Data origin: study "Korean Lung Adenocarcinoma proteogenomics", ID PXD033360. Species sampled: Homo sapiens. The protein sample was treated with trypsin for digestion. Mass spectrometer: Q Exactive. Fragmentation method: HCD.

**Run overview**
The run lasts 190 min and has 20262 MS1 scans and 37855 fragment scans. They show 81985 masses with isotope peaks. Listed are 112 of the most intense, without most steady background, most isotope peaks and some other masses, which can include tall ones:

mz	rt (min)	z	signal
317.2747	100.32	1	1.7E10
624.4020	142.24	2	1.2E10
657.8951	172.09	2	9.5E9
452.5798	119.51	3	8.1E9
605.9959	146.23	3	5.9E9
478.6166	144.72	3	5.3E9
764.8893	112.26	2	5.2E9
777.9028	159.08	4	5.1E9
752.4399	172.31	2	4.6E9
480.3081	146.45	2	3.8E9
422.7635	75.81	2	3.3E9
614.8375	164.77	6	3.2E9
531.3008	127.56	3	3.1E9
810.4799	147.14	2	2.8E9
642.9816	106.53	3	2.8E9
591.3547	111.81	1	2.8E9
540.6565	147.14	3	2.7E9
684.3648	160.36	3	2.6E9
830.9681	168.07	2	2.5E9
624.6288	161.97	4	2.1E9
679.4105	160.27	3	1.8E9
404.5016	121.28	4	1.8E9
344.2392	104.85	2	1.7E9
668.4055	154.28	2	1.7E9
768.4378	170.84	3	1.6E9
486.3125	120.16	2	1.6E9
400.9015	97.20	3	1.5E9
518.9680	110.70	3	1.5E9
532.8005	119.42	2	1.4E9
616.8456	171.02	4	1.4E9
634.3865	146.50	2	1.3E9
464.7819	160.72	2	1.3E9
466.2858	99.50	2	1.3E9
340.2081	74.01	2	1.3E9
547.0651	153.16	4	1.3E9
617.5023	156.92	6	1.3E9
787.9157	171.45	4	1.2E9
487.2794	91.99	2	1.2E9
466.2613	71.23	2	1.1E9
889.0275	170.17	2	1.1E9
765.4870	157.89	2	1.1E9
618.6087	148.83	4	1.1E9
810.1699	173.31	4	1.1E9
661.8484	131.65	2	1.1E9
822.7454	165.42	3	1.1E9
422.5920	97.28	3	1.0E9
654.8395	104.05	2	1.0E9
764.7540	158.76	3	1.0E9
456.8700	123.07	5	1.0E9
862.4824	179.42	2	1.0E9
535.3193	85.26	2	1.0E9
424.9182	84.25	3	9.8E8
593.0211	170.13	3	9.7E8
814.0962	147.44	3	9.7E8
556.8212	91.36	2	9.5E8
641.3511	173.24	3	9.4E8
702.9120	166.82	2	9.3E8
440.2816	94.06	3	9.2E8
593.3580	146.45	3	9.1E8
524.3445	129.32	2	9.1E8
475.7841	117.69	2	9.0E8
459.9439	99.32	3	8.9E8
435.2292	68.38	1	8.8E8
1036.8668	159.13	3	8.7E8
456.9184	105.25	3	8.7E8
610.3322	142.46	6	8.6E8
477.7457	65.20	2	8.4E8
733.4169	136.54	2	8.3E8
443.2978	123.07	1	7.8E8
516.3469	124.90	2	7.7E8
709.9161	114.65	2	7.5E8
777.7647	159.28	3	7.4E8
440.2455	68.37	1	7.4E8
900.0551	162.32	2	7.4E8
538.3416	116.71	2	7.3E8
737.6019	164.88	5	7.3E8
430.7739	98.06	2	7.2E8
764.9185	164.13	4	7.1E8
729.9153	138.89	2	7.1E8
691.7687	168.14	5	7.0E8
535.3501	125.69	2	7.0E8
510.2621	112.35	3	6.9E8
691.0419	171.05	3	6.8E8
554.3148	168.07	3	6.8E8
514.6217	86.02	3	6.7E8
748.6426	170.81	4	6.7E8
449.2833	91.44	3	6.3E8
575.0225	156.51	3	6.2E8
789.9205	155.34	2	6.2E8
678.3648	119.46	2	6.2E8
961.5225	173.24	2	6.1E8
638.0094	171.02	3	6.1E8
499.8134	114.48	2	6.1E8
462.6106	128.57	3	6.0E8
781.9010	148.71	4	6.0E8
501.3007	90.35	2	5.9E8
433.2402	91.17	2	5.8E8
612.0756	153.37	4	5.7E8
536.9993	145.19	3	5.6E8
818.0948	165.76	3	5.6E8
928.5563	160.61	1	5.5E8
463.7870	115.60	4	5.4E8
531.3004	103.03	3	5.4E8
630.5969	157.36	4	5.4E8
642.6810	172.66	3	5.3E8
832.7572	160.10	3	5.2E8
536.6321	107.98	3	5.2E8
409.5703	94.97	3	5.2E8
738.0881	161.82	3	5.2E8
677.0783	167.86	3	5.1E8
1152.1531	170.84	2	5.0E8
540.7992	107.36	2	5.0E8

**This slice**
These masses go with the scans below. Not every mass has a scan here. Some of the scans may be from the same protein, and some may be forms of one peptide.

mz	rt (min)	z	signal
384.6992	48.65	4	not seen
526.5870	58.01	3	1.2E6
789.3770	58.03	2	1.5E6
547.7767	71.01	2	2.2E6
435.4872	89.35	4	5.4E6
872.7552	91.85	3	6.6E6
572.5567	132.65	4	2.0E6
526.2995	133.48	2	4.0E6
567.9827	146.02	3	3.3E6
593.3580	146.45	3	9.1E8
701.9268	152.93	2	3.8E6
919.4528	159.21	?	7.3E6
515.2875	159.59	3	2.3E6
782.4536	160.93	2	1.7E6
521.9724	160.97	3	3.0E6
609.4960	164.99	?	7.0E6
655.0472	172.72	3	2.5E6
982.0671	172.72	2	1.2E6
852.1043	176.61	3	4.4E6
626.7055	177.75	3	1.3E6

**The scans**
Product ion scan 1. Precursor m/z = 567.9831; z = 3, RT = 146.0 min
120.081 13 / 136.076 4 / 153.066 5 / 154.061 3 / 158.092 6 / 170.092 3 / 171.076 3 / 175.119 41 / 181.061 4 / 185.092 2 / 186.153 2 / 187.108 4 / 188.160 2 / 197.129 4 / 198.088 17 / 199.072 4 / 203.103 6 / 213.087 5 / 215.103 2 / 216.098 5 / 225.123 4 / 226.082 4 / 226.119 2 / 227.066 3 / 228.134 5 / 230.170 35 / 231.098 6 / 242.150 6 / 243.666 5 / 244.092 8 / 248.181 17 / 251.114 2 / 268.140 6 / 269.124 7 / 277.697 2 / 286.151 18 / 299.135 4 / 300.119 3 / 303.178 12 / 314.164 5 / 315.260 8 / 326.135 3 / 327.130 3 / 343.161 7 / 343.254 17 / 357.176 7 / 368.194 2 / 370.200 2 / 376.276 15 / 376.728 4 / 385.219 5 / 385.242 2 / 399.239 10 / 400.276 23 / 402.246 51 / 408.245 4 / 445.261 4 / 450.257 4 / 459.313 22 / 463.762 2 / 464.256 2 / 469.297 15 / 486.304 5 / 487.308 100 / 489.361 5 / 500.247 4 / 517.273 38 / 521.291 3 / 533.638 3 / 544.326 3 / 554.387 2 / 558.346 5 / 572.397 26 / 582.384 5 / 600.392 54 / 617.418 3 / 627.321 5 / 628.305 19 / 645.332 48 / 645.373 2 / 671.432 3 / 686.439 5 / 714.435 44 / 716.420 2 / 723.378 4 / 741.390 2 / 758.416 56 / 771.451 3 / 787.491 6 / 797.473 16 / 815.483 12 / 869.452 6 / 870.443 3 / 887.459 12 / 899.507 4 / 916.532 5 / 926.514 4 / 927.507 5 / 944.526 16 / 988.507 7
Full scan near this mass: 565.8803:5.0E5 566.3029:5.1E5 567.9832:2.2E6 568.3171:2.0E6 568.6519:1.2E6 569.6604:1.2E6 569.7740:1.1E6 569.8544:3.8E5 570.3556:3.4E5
Sequences that fit:
- (+229.16)-LGSINTELQDVQR, 99%
From: Vesicle-trafficking protein SEC22b (SEC22B, O75396)
Peak assignments:
y1-NH3+	158.09
y1+	175.12
internal DV-CO	187.11
internal NT-H2O	198.09
internal TE-CO	203.10
internal TE-H2O	213.09
internal DV	215.10
internal NT	216.10
internal IN	228.13
tag ion	230.17
internal TE	231.10
internal LQ	242.15
internal QD	244.09
y2-NH3+	286.15
y2+	303.18
y5-H2O++	314.16
a1+	315.26
internal QDV	343.16
b1+	343.25
internal LQD	357.18
y3-NH3+	385.22
b2+	400.28
y3+	402.25
a3+	459.31
b3-H2O+	469.30
b3+	487.31
y4-NH3+	500.25
y4+	517.27
a4+	572.40
b4-H2O+	582.38
b4+	600.39
y5-H2O+	627.32
y5-NH3+	628.31
y5+	645.33
a5+	686.44
b5+	714.44
y6-NH3+	741.39
y6+	758.42
a6+	787.49
b6-H2O+	797.47
b6+	815.48
y7-H2O+	869.45
y7+	887.46
a7+	916.53
b7-H2O+	926.51
b7-NH3+	927.51
b7+	944.53
y8+	988.51

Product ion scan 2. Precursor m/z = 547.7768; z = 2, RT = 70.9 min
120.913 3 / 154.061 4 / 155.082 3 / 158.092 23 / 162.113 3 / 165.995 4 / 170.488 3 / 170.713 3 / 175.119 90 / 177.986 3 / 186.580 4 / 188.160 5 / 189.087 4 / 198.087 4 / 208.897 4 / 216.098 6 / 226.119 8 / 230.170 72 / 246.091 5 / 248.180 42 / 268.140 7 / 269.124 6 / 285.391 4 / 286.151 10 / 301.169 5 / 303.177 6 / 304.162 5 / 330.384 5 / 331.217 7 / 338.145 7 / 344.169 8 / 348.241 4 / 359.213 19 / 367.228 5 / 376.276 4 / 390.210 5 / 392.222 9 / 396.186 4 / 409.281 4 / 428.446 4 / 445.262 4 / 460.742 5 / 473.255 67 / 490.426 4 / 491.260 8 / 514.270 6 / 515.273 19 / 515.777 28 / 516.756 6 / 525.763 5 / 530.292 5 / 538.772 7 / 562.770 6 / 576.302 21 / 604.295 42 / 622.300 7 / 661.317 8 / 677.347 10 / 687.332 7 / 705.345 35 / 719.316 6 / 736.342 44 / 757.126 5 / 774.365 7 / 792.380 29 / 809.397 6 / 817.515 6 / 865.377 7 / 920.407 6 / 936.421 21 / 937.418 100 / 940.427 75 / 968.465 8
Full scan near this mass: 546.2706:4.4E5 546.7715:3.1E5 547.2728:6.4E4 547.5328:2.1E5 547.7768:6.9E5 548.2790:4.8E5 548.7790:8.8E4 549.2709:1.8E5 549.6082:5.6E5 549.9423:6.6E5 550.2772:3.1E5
Sequences that fit:
- (+229.16)-ENMTSQR, 99%
From: Golgi SNAP receptor complex member 1 (GOSR1, O95249)
Peak assignments:
y1-NH3+	158.09
y1+	175.12
internal TS	189.09
internal SQ-H2O	198.09
internal SQ	216.10
tag ion	230.17
internal NM	246.09
y2-NH3+	286.15
y2+	303.18
a1+	331.22
b1+	359.21
y3+	390.21
a2+	445.26
b2+	473.26
y4+	491.26
parent-H2O++	538.77
a3+	576.30
b3+	604.30
y5+	622.30
a4+	677.35
b4-H2O+	687.33
b4+	705.35
y6-NH3+	719.32
y6+	736.34
b5-H2O+	774.37
b5+	792.38

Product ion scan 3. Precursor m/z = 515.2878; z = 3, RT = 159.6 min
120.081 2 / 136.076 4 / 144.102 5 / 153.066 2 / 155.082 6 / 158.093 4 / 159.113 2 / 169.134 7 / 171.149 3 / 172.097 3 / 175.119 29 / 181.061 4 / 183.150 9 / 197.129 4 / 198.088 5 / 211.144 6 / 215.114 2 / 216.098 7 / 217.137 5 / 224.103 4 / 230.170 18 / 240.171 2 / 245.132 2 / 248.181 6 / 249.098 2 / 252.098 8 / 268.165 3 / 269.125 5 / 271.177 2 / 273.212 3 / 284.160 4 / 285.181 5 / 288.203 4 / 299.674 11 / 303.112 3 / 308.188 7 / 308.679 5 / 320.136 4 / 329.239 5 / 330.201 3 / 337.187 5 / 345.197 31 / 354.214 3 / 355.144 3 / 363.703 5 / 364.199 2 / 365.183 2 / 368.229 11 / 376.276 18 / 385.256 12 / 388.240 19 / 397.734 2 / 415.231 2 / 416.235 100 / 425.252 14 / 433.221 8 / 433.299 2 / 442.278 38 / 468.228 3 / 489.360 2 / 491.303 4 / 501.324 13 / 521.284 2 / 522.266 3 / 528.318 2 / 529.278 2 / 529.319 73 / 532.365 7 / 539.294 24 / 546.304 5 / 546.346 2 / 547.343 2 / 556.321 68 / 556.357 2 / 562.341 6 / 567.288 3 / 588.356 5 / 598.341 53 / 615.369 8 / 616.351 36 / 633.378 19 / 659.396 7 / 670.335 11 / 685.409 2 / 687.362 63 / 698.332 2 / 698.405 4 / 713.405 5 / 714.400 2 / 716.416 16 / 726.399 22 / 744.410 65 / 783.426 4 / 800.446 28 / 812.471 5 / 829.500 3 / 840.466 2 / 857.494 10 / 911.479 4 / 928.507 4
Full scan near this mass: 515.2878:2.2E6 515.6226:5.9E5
Sequences that fit:
- (+229.16)-DALSQLMNGPIR, 99%
From: Retinoid-inducible serine carboxypeptidase (SCPEP1, Q9HB40)
Peak assignments:
internal GP	155.08
y1-NH3+	158.09
y1+	175.12
internal PI-CO	183.15
internal SQ-H2O	198.09
internal PI	211.14
internal SQ	216.10
internal LM-CO	217.14
tag ion	230.17
internal LM	245.13
internal GPI	268.17
internal NGP	269.13
y2-NH3+	271.18
y2+	288.20
internal MNG	303.11
b1+	345.20
y3-NH3+	368.23
y3+	385.26
a2+	388.24
b2+	416.24
y4-NH3+	425.25
y4+	442.28
a3+	501.32
b3+	529.32
y5-NH3+	539.29
y5+	556.32
a4+	588.36
b4-H2O+	598.34
b4+	616.35
y6-NH3+	670.34
y6+	687.36
a5+	716.42
b5-H2O+	726.40
b5+	744.41
y7-NH3+	783.43
y7+	800.45
a6+	829.50
b6-NH3+	840.47
b6+	857.49
y8-NH3+	911.48
y8+	928.51

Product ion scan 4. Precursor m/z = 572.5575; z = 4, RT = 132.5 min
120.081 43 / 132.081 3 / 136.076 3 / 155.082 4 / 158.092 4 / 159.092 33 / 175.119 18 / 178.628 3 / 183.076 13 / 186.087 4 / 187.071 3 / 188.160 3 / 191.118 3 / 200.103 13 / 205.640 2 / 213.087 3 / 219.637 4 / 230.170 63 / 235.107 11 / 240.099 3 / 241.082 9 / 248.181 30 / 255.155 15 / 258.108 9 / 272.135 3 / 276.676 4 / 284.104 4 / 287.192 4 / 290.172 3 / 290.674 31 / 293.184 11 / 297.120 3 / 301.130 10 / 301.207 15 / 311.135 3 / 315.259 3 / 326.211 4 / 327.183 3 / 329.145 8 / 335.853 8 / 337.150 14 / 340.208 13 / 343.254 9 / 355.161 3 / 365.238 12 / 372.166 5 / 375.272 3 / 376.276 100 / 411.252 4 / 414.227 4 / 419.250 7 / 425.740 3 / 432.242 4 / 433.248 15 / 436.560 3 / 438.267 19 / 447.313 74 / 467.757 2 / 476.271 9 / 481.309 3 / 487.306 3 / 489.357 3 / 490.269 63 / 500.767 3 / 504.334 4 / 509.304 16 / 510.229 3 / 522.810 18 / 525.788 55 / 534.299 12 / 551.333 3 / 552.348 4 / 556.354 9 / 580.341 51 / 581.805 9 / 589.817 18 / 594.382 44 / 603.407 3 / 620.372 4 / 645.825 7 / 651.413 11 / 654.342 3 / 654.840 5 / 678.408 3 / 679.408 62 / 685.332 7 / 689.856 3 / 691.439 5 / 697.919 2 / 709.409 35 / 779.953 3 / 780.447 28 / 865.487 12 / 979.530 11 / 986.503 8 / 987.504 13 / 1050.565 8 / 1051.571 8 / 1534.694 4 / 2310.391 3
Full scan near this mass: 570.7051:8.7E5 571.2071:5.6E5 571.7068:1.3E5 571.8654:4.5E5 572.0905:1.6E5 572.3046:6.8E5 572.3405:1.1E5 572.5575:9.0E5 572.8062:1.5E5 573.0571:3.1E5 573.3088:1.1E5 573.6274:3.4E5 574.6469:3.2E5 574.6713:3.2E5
Sequences that fit:
- (+229.16)-AHAAVWNAQEAQADFAK(+229.16) as its M+1 isotope, 65%
- (+229.16)-AHAAVWNAQEAQ(+0.98)ADFAK(+229.16), 30%
From: AH receptor-interacting protein (AIP, O00170)
Peak assignments, taking the likeliest candidate:
imm F	120.08
internal NA-CO	158.09
imm W	159.09
internal NA	186.09
internal AD	187.07
internal AQ	200.10
b2++	219.64
tag ion	230.17
internal QE-H2O	240.10
b3++	255.16
internal QE	258.11
b4++	290.67
internal WN	301.13
b1+	301.21
internal AQE-H2O	311.14
internal AQE	329.15
b5++	340.21
internal WNA	372.17
y1+	376.28
b6++	433.25
b2+	438.27
y2+	447.31
a3+	481.31
b7++	490.27
b3+	509.30
b8++	525.79
a4+	552.35
b4+	580.34
b9++	589.82
y3+	594.38
b10-NH3++	645.83
a5+	651.41
b10++	654.34
b10++ isotope	654.84
b5+	679.41
b11++	689.86
y4+	709.41
y5+	780.45
b6+	865.49
b7+	979.53
b8+	1050.57
b8+ isotope	1051.57

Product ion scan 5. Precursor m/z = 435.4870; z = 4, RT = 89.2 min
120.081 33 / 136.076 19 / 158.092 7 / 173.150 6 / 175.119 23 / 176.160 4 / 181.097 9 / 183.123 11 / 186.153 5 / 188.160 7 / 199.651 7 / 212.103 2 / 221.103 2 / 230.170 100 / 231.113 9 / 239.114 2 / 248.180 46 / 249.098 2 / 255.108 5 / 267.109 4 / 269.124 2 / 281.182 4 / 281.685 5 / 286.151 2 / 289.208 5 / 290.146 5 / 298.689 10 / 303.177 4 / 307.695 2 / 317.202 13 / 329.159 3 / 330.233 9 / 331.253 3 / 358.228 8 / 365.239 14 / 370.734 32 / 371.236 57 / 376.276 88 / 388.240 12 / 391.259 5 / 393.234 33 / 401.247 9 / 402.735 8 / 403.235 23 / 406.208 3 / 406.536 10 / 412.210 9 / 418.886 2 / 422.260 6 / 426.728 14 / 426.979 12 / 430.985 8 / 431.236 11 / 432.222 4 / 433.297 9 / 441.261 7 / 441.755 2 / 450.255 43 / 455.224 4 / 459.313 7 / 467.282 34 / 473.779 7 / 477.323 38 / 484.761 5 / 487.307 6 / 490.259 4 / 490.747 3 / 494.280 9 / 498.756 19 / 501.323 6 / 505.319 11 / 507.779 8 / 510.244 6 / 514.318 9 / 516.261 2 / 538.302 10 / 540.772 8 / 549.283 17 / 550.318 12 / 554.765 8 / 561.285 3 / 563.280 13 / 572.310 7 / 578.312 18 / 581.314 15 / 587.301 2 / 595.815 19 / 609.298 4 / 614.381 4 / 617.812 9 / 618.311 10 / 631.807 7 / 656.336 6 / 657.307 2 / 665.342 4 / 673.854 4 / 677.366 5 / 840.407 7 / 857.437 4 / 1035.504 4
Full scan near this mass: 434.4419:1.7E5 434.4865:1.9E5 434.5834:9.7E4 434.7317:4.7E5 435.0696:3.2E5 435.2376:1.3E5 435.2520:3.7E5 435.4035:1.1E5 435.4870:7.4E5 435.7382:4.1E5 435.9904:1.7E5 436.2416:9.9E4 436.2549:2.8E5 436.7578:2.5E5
Sequences that fit:
- (+229.16)-YGQFDREHTK(+229.16), 99%
From: Cadherin-5 (CDH5, P33151)
Peak assignments:
imm F	120.08
imm Y	136.08
tag ion	230.17
y3-H2O++	298.69
y3++	307.70
a1+	365.24
y1+	376.28
b1+	393.23
a2+	422.26
parent-H2O++++	430.99
parent-H2O++++ isotope	431.24
y5-H2O++	441.26
y5-NH3++	441.76
b2+	450.26
b9+++	455.22
y2-H2O+	459.31
y2+	477.32
b6++	498.76
y6++	507.78
a3+	550.32
b7-NH3++	554.77
b3-NH3+	561.29
b7++	563.28
y7-H2O++	572.31
b3+	578.31
y7++	581.31
y3+	614.38
b8++	631.81
y9-NH3++	665.34
y9++	673.85
b5+	840.41

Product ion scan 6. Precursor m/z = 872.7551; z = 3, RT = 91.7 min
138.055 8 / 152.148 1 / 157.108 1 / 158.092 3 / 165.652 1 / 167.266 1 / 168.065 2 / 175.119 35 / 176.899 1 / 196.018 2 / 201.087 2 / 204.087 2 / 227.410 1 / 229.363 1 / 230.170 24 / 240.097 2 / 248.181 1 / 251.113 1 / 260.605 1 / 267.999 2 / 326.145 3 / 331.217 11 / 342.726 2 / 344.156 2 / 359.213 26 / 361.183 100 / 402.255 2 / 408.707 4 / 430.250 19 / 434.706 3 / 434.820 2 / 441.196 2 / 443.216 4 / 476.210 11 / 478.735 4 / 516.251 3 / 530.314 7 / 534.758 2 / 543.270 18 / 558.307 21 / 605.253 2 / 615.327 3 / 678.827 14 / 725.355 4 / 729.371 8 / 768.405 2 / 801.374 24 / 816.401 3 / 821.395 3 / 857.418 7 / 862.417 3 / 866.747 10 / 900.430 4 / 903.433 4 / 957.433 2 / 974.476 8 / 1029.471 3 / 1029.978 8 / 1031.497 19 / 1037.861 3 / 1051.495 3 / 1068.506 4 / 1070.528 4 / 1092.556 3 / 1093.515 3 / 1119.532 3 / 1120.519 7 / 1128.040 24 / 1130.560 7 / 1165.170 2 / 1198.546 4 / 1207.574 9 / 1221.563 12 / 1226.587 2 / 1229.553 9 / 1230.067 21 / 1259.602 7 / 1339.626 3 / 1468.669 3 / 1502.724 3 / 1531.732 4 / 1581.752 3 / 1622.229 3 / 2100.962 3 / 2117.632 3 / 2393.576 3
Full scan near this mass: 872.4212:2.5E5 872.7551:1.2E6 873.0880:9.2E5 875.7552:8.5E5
Sequences that fit: no peptide assigned

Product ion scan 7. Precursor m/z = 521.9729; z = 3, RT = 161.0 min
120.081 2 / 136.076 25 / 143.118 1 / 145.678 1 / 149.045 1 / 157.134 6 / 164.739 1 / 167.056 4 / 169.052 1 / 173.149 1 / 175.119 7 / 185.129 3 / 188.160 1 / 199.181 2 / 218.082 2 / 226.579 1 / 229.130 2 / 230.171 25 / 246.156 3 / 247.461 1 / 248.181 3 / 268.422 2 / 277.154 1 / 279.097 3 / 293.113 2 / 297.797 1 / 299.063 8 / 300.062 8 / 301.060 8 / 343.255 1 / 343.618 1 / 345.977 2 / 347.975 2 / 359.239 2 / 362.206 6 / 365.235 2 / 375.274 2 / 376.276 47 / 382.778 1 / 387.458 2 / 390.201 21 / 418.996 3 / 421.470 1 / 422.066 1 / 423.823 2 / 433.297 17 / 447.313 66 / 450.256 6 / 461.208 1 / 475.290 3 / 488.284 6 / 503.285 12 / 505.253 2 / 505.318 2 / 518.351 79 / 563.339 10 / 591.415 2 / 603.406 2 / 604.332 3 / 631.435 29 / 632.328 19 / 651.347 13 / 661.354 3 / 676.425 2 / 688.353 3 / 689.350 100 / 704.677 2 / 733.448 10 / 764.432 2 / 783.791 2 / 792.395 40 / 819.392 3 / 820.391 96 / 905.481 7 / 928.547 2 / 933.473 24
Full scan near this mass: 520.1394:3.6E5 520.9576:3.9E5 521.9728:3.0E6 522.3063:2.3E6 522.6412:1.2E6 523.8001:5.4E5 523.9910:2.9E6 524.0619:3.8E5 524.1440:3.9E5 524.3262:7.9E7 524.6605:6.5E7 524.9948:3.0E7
Sequences that fit:
- (+229.16)-C(+57.02)LEGMILAAK(+229.16), 99%
From: Formin-binding protein 1-like (FNBP1L, Q5T0N5)
Peak assignments:
internal LA-CO	157.13
internal LA	185.13
tag ion	230.17
a1+	362.21
y1+	376.28
b1+	390.20
y2+	447.31
a2+	475.29
b2+	503.29
y3+	518.35
a3+	604.33
y4+	631.44
b3+	632.33
a4+	661.35
b4+	689.35
a5+	792.40
b5+	820.39
a6+	905.48
b6+	933.47

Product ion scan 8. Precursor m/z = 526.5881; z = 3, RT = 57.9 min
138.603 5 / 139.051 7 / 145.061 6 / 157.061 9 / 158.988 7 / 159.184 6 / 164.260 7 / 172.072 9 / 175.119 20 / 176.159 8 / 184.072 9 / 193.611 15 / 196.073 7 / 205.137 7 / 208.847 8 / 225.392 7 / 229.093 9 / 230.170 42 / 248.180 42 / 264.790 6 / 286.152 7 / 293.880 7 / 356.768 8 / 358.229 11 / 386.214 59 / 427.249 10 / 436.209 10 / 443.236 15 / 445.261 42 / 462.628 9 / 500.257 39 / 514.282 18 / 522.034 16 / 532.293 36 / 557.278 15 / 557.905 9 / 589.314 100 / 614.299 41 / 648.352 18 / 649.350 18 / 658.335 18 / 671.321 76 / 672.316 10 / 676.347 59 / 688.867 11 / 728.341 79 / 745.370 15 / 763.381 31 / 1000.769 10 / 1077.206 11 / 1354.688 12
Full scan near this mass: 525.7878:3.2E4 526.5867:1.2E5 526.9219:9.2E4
Sequences that fit:
- (+229.16)-AGSSGSSSGGGGGGPGGR, 99%
From: Protein PRRC2A (PRRC2A, P48634)
Peak assignments:
internal GS	145.06
internal GGG	172.07
y1+	175.12
y4++	193.61
internal GGGG	229.09
tag ion	230.17
b2+	358.23
y4+	386.21
b3-H2O+	427.25
y5+	443.24
b3+	445.26
y6+	500.26
b4-H2O+	514.28
b4+	532.29
y7+	557.28
b5+	589.31
y8+	614.30
a6+	648.35
b6-H2O+	658.34
y9+	671.32
b6+	676.35
y10+	728.34
b7-H2O+	745.37
b7+	763.38

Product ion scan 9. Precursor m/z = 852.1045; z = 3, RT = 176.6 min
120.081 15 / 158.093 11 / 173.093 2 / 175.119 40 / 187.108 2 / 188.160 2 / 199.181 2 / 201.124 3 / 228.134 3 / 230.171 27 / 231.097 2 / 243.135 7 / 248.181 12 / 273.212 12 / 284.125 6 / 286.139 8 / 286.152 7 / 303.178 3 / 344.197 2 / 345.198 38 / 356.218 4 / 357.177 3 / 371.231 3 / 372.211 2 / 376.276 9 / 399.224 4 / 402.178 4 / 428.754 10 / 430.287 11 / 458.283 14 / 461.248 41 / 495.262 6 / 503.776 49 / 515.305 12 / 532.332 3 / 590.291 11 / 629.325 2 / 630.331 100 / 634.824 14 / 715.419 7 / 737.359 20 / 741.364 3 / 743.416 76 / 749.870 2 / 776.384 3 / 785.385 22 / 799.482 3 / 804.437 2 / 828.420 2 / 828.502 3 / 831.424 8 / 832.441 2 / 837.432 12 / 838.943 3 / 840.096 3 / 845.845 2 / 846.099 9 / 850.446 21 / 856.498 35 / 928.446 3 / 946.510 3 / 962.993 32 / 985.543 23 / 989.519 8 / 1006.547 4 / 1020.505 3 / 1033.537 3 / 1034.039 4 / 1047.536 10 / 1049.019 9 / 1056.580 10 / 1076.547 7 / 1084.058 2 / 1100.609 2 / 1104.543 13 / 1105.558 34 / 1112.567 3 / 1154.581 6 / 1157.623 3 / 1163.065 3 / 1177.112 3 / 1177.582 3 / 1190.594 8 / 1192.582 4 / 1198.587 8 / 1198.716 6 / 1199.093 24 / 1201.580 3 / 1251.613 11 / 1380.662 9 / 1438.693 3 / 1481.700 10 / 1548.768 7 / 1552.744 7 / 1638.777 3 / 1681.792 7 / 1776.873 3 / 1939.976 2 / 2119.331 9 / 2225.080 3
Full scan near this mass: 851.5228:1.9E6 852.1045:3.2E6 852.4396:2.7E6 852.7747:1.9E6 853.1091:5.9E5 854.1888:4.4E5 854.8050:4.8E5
Sequences that fit:
- (+229.16)-DLGDLIEATEFDRLFEGTGAR, 99%
From: TELO2-interacting protein 2 (TTI2, Q6NXR4)
Peak assignments:
imm F	120.08
y1-NH3+	158.09
internal AT	173.09
y1+	175.12
tag ion	230.17
internal TE	231.10
internal IE	243.14
internal LGD	286.14
y3-NH3+	286.15
y3+	303.18
b1+	345.20
internal LIE	356.22
internal LGDL	399.22
a2+	430.29
b2+	458.28
y5+	461.25
y9-NH3++	495.26
y9++	503.78
b3+	515.31
y6+	590.29
b4+	630.33
y11++	634.82
a5+	715.42
y7+	737.36
b5+	743.42
y13++	749.87
y14-H2O++	776.38
y14++	785.39
a6+	828.50
y8-H2O+	832.44
parent-H2O+++	846.10
y8+	850.45
b6+	856.50
y17++	962.99
b7+	985.54
y9-NH3+	989.52
y9+	1006.55
y18++	1020.51
b16++	1047.54
y19++	1049.02
b8+	1056.58
y10-NH3+	1104.54
y20++	1105.56
b9+	1157.62
b20++	1190.59
y11-NH3+	1251.61
y12-NH3+	1380.66
y13-NH3+	1481.70
b12+	1548.77
y14-NH3+	1552.74
y15-NH3+	1681.79

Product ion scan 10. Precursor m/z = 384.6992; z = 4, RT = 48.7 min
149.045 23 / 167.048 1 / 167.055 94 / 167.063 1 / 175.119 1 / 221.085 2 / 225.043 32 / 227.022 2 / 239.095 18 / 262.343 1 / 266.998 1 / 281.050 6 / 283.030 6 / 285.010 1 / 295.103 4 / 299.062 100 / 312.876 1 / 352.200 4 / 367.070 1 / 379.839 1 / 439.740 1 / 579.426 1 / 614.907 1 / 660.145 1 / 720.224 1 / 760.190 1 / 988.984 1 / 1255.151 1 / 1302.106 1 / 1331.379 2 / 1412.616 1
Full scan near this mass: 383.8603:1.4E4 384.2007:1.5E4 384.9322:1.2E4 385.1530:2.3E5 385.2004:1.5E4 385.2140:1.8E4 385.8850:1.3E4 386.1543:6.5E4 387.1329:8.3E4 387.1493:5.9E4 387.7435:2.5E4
Sequences that fit: unidentified

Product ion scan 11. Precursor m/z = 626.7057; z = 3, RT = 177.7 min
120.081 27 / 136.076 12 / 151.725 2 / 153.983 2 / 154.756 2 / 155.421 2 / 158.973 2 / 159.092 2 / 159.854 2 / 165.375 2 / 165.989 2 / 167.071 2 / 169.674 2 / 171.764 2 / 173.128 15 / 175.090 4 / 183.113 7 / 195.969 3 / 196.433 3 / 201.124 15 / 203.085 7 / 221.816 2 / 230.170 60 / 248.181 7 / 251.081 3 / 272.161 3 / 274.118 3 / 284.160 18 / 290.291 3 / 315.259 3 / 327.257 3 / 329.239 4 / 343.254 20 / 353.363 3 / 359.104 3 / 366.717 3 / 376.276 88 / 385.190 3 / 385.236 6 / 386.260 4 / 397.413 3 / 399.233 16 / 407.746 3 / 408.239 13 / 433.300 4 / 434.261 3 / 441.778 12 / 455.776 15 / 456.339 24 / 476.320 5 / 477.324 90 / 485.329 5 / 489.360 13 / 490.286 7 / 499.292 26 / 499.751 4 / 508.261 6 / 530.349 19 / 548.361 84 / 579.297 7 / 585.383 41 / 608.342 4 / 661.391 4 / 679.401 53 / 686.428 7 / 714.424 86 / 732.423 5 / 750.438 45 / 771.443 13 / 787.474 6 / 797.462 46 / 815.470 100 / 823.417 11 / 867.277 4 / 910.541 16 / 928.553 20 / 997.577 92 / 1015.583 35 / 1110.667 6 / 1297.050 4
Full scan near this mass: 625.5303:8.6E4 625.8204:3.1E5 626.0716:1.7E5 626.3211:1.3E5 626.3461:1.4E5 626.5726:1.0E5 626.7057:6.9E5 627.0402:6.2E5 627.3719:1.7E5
Sequences that fit:
- (+229.16)-LIEETISIAMATK(+229.16), 99%
From: Golgi SNAP receptor complex member 1 (GOSR1, O95249)
Peak assignments:
internal IS-CO	173.13
internal AM-CO	175.09
internal IS-H2O	183.11
internal IS	201.12
internal AM	203.09
tag ion	230.17
internal SIA	272.16
a1+	315.26
b1+	343.25
y5-H2O++	366.72
y1+	376.28
b2+	456.34
y2+	477.32
y3-H2O+	530.35
y3+	548.36
b3+	585.38
y4-H2O+	661.39
y4+	679.40
a4+	686.43
b4+	714.42
y5-H2O+	732.42
y5+	750.44
a5+	787.47
b5-H2O+	797.46
b5+	815.47
b6-H2O+	910.54
b6+	928.55
b7-H2O+	997.58
b7+	1015.58
b8-H2O+	1110.67

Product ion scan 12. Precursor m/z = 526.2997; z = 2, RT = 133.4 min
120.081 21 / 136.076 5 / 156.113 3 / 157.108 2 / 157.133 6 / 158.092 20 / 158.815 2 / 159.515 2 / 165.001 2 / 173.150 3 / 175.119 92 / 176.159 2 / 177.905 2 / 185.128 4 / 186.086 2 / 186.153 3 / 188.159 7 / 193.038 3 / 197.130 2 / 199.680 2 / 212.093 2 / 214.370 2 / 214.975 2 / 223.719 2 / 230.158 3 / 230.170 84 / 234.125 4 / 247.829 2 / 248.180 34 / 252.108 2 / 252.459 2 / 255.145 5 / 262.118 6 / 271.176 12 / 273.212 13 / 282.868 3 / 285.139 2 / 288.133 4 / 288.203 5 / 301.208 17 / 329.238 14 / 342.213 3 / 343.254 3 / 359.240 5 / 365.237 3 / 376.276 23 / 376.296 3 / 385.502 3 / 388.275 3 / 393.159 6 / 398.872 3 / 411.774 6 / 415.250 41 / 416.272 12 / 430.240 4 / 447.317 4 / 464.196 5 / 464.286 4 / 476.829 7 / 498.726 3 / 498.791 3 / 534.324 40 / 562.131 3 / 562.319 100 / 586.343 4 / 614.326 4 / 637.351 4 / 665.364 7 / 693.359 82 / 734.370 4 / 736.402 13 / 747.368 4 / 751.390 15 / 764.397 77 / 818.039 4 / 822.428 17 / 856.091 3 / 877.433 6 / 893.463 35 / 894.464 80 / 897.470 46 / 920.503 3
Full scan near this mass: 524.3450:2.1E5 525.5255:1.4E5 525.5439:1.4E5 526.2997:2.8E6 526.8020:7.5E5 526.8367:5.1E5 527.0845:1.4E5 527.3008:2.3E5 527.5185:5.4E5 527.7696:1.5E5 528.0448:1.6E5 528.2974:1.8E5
Sequences that fit:
- (+229.16)-ANFMAIR, 99%
From: Golgi SNAP receptor complex member 1 (GOSR1, O95249)
Peak assignments:
imm F	120.08
y1-H2O+	157.11
internal AI-CO	157.13
y1-NH3+	158.09
y1+	175.12
internal AI	185.13
tag ion	230.17
internal NF-CO	234.13
internal NF	262.12
y2-NH3+	271.18
a1+	273.21
y2+	288.20
b1+	301.21
y3-NH3+	342.21
y3+	359.24
internal NFM	393.16
b2+	415.25
internal NFMA	464.20
a3+	534.32
b3+	562.32
y5+	637.35
a4+	665.36
b4+	693.36
y6-NH3+	734.37
a5+	736.40
b5-NH3+	747.37
y6+	751.39
b5+	764.40

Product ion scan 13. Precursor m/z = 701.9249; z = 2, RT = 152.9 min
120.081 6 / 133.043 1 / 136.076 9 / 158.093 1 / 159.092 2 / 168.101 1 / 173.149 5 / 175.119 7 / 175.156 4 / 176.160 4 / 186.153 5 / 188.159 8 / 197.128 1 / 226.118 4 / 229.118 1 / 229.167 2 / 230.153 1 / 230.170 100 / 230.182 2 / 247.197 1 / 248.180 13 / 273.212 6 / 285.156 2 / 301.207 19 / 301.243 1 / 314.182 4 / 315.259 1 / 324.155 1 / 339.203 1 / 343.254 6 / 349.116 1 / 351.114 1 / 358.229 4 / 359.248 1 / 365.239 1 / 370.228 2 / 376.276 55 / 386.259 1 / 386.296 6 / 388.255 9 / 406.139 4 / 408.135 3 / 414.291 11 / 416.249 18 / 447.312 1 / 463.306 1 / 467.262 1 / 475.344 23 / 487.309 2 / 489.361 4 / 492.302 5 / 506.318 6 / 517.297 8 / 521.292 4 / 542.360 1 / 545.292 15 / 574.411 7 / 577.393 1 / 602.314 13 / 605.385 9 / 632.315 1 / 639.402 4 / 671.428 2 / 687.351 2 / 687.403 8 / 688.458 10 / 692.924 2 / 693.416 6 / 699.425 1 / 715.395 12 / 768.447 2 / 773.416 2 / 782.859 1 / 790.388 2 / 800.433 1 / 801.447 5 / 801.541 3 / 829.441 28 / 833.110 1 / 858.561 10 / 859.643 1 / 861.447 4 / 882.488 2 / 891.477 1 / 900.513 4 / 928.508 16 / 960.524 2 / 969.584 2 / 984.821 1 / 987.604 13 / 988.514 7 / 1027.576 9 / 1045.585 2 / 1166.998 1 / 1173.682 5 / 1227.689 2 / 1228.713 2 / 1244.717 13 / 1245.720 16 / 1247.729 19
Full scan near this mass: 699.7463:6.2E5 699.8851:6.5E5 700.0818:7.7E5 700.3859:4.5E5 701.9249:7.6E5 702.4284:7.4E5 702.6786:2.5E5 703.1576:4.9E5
Sequences that fit:
- (+229.16)-WEGLNVVK(+229.16), 99%
From: Nucleoside diphosphate kinase A (NME1, P15531) (or a close relative)
Peak assignments:
imm W	159.09
tag ion	230.17
internal GLN	285.16
y1-NH3+	359.25
y1+	376.28
a1+	388.26
b1+	416.25
y2+	475.34
a2+	517.30
b2+	545.29
y3+	574.41
b3+	602.31
y4-NH3+	671.43
a4+	687.40
y4+	688.46
parent-H2O++	692.92
parent-NH3++	693.42
b4+	715.40
a5+	801.45
y5+	801.54
b5+	829.44
y6+	858.56
a6+	900.51
b6+	928.51
y7-H2O+	969.58
y7+	987.60
b7+	1027.58

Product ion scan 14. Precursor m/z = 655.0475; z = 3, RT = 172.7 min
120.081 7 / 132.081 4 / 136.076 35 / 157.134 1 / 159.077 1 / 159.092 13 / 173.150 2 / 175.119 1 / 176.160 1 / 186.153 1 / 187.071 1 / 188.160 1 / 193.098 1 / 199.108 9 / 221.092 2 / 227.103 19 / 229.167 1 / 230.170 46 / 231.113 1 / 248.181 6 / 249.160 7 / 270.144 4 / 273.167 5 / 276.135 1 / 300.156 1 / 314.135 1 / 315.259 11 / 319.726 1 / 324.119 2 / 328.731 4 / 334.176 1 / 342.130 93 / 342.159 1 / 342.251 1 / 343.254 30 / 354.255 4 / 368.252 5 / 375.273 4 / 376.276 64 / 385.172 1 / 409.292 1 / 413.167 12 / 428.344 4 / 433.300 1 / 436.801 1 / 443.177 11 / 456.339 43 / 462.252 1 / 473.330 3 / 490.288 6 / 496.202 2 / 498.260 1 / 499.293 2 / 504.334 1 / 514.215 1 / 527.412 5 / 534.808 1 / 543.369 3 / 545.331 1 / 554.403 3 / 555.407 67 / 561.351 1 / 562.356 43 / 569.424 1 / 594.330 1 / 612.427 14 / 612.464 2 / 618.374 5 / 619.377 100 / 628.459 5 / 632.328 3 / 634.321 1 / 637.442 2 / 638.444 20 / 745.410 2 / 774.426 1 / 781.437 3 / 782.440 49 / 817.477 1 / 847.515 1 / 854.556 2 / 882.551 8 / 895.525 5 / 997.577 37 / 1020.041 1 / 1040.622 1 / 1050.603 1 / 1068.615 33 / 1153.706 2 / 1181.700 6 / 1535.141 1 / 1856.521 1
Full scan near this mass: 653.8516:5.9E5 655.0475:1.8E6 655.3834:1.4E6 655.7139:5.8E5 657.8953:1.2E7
Sequences that fit:
- (+229.16)-IIVTPEDALYGWK(+229.16), 99%
From: Pantetheine hydrolase VNN2 (VNN2, O95498)
Peak assignments:
imm Y	136.08
internal DA-CO	159.08
imm W	159.09
internal DA	187.07
internal YG-CO	193.10
internal TP	199.11
internal YG	221.09
internal PE	227.10
tag ion	230.17
y2-NH3++	273.17
internal DAL	300.16
a1+	315.26
internal PED-H2O	324.12
internal LYG	334.18
internal PED	342.13
b1+	343.25
y1+	376.28
internal PEDA	413.17
a2+	428.34
internal TPED	443.18
b2+	456.34
a3+	527.41
y2-NH3+	545.33
b3+	555.41
y2+	562.36
y3+	619.38
b4-H2O+	638.44
y4+	782.44
a6+	854.56
b6+	882.55
y5+	895.53
b7+	997.58
a8+	1040.62
b8-H2O+	1050.60
b8+	1068.62
a9+	1153.71
b9+	1181.70

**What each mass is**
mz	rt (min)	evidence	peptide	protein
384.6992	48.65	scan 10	unlabelled	-
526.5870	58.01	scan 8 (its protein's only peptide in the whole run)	(+229.16)-AGSSGSSSGGGGGGPGGR	PRRC2A (rests on one peptide)
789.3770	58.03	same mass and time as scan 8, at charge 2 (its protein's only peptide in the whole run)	(+229.16)-AGSSGSSSGGGGGGPGGR	PRRC2A (rests on one peptide)
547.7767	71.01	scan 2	(+229.16)-ENMTSQR	GOSR1
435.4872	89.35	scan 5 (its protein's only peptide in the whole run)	(+229.16)-YGQFDREHTK(+229.16)	CDH5 (rests on one peptide)
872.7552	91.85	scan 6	unlabelled	-
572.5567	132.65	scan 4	(+229.16)-AHAAVWNAQEAQADFAK(+229.16) as its M+1 isotope (uncertain)	AIP
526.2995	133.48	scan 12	(+229.16)-ANFMAIR	GOSR1
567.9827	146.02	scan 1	(+229.16)-LGSINTELQDVQR	SEC22B
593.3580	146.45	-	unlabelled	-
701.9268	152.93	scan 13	(+229.16)-WEGLNVVK(+229.16)	NME1 (or a close relative)
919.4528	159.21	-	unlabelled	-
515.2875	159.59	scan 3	(+229.16)-DALSQLMNGPIR	SCPEP1
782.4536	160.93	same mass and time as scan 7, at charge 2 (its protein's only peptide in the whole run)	(+229.16)-C(+57.02)LEGMILAAK(+229.16)	FNBP1L (rests on one peptide)
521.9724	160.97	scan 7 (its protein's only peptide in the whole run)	(+229.16)-C(+57.02)LEGMILAAK(+229.16)	FNBP1L (rests on one peptide)
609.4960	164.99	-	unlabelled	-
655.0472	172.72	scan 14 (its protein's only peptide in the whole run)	(+229.16)-IIVTPEDALYGWK(+229.16)	VNN2 (rests on one peptide)
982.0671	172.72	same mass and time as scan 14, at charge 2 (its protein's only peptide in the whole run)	(+229.16)-IIVTPEDALYGWK(+229.16)	VNN2 (rests on one peptide)
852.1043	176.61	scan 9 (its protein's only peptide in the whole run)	(+229.16)-DLGDLIEATEFDRLFEGTGAR	TTI2 (rests on one peptide)
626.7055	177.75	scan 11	(+229.16)-LIEETISIAMATK(+229.16)	GOSR1

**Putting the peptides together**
- Scans 2, 11 and 12: 3 peptides of Golgi SNAP receptor complex member 1 (GOSR1, O95249). These scans cover residues 127-133 and 176-195 of its 250 residues.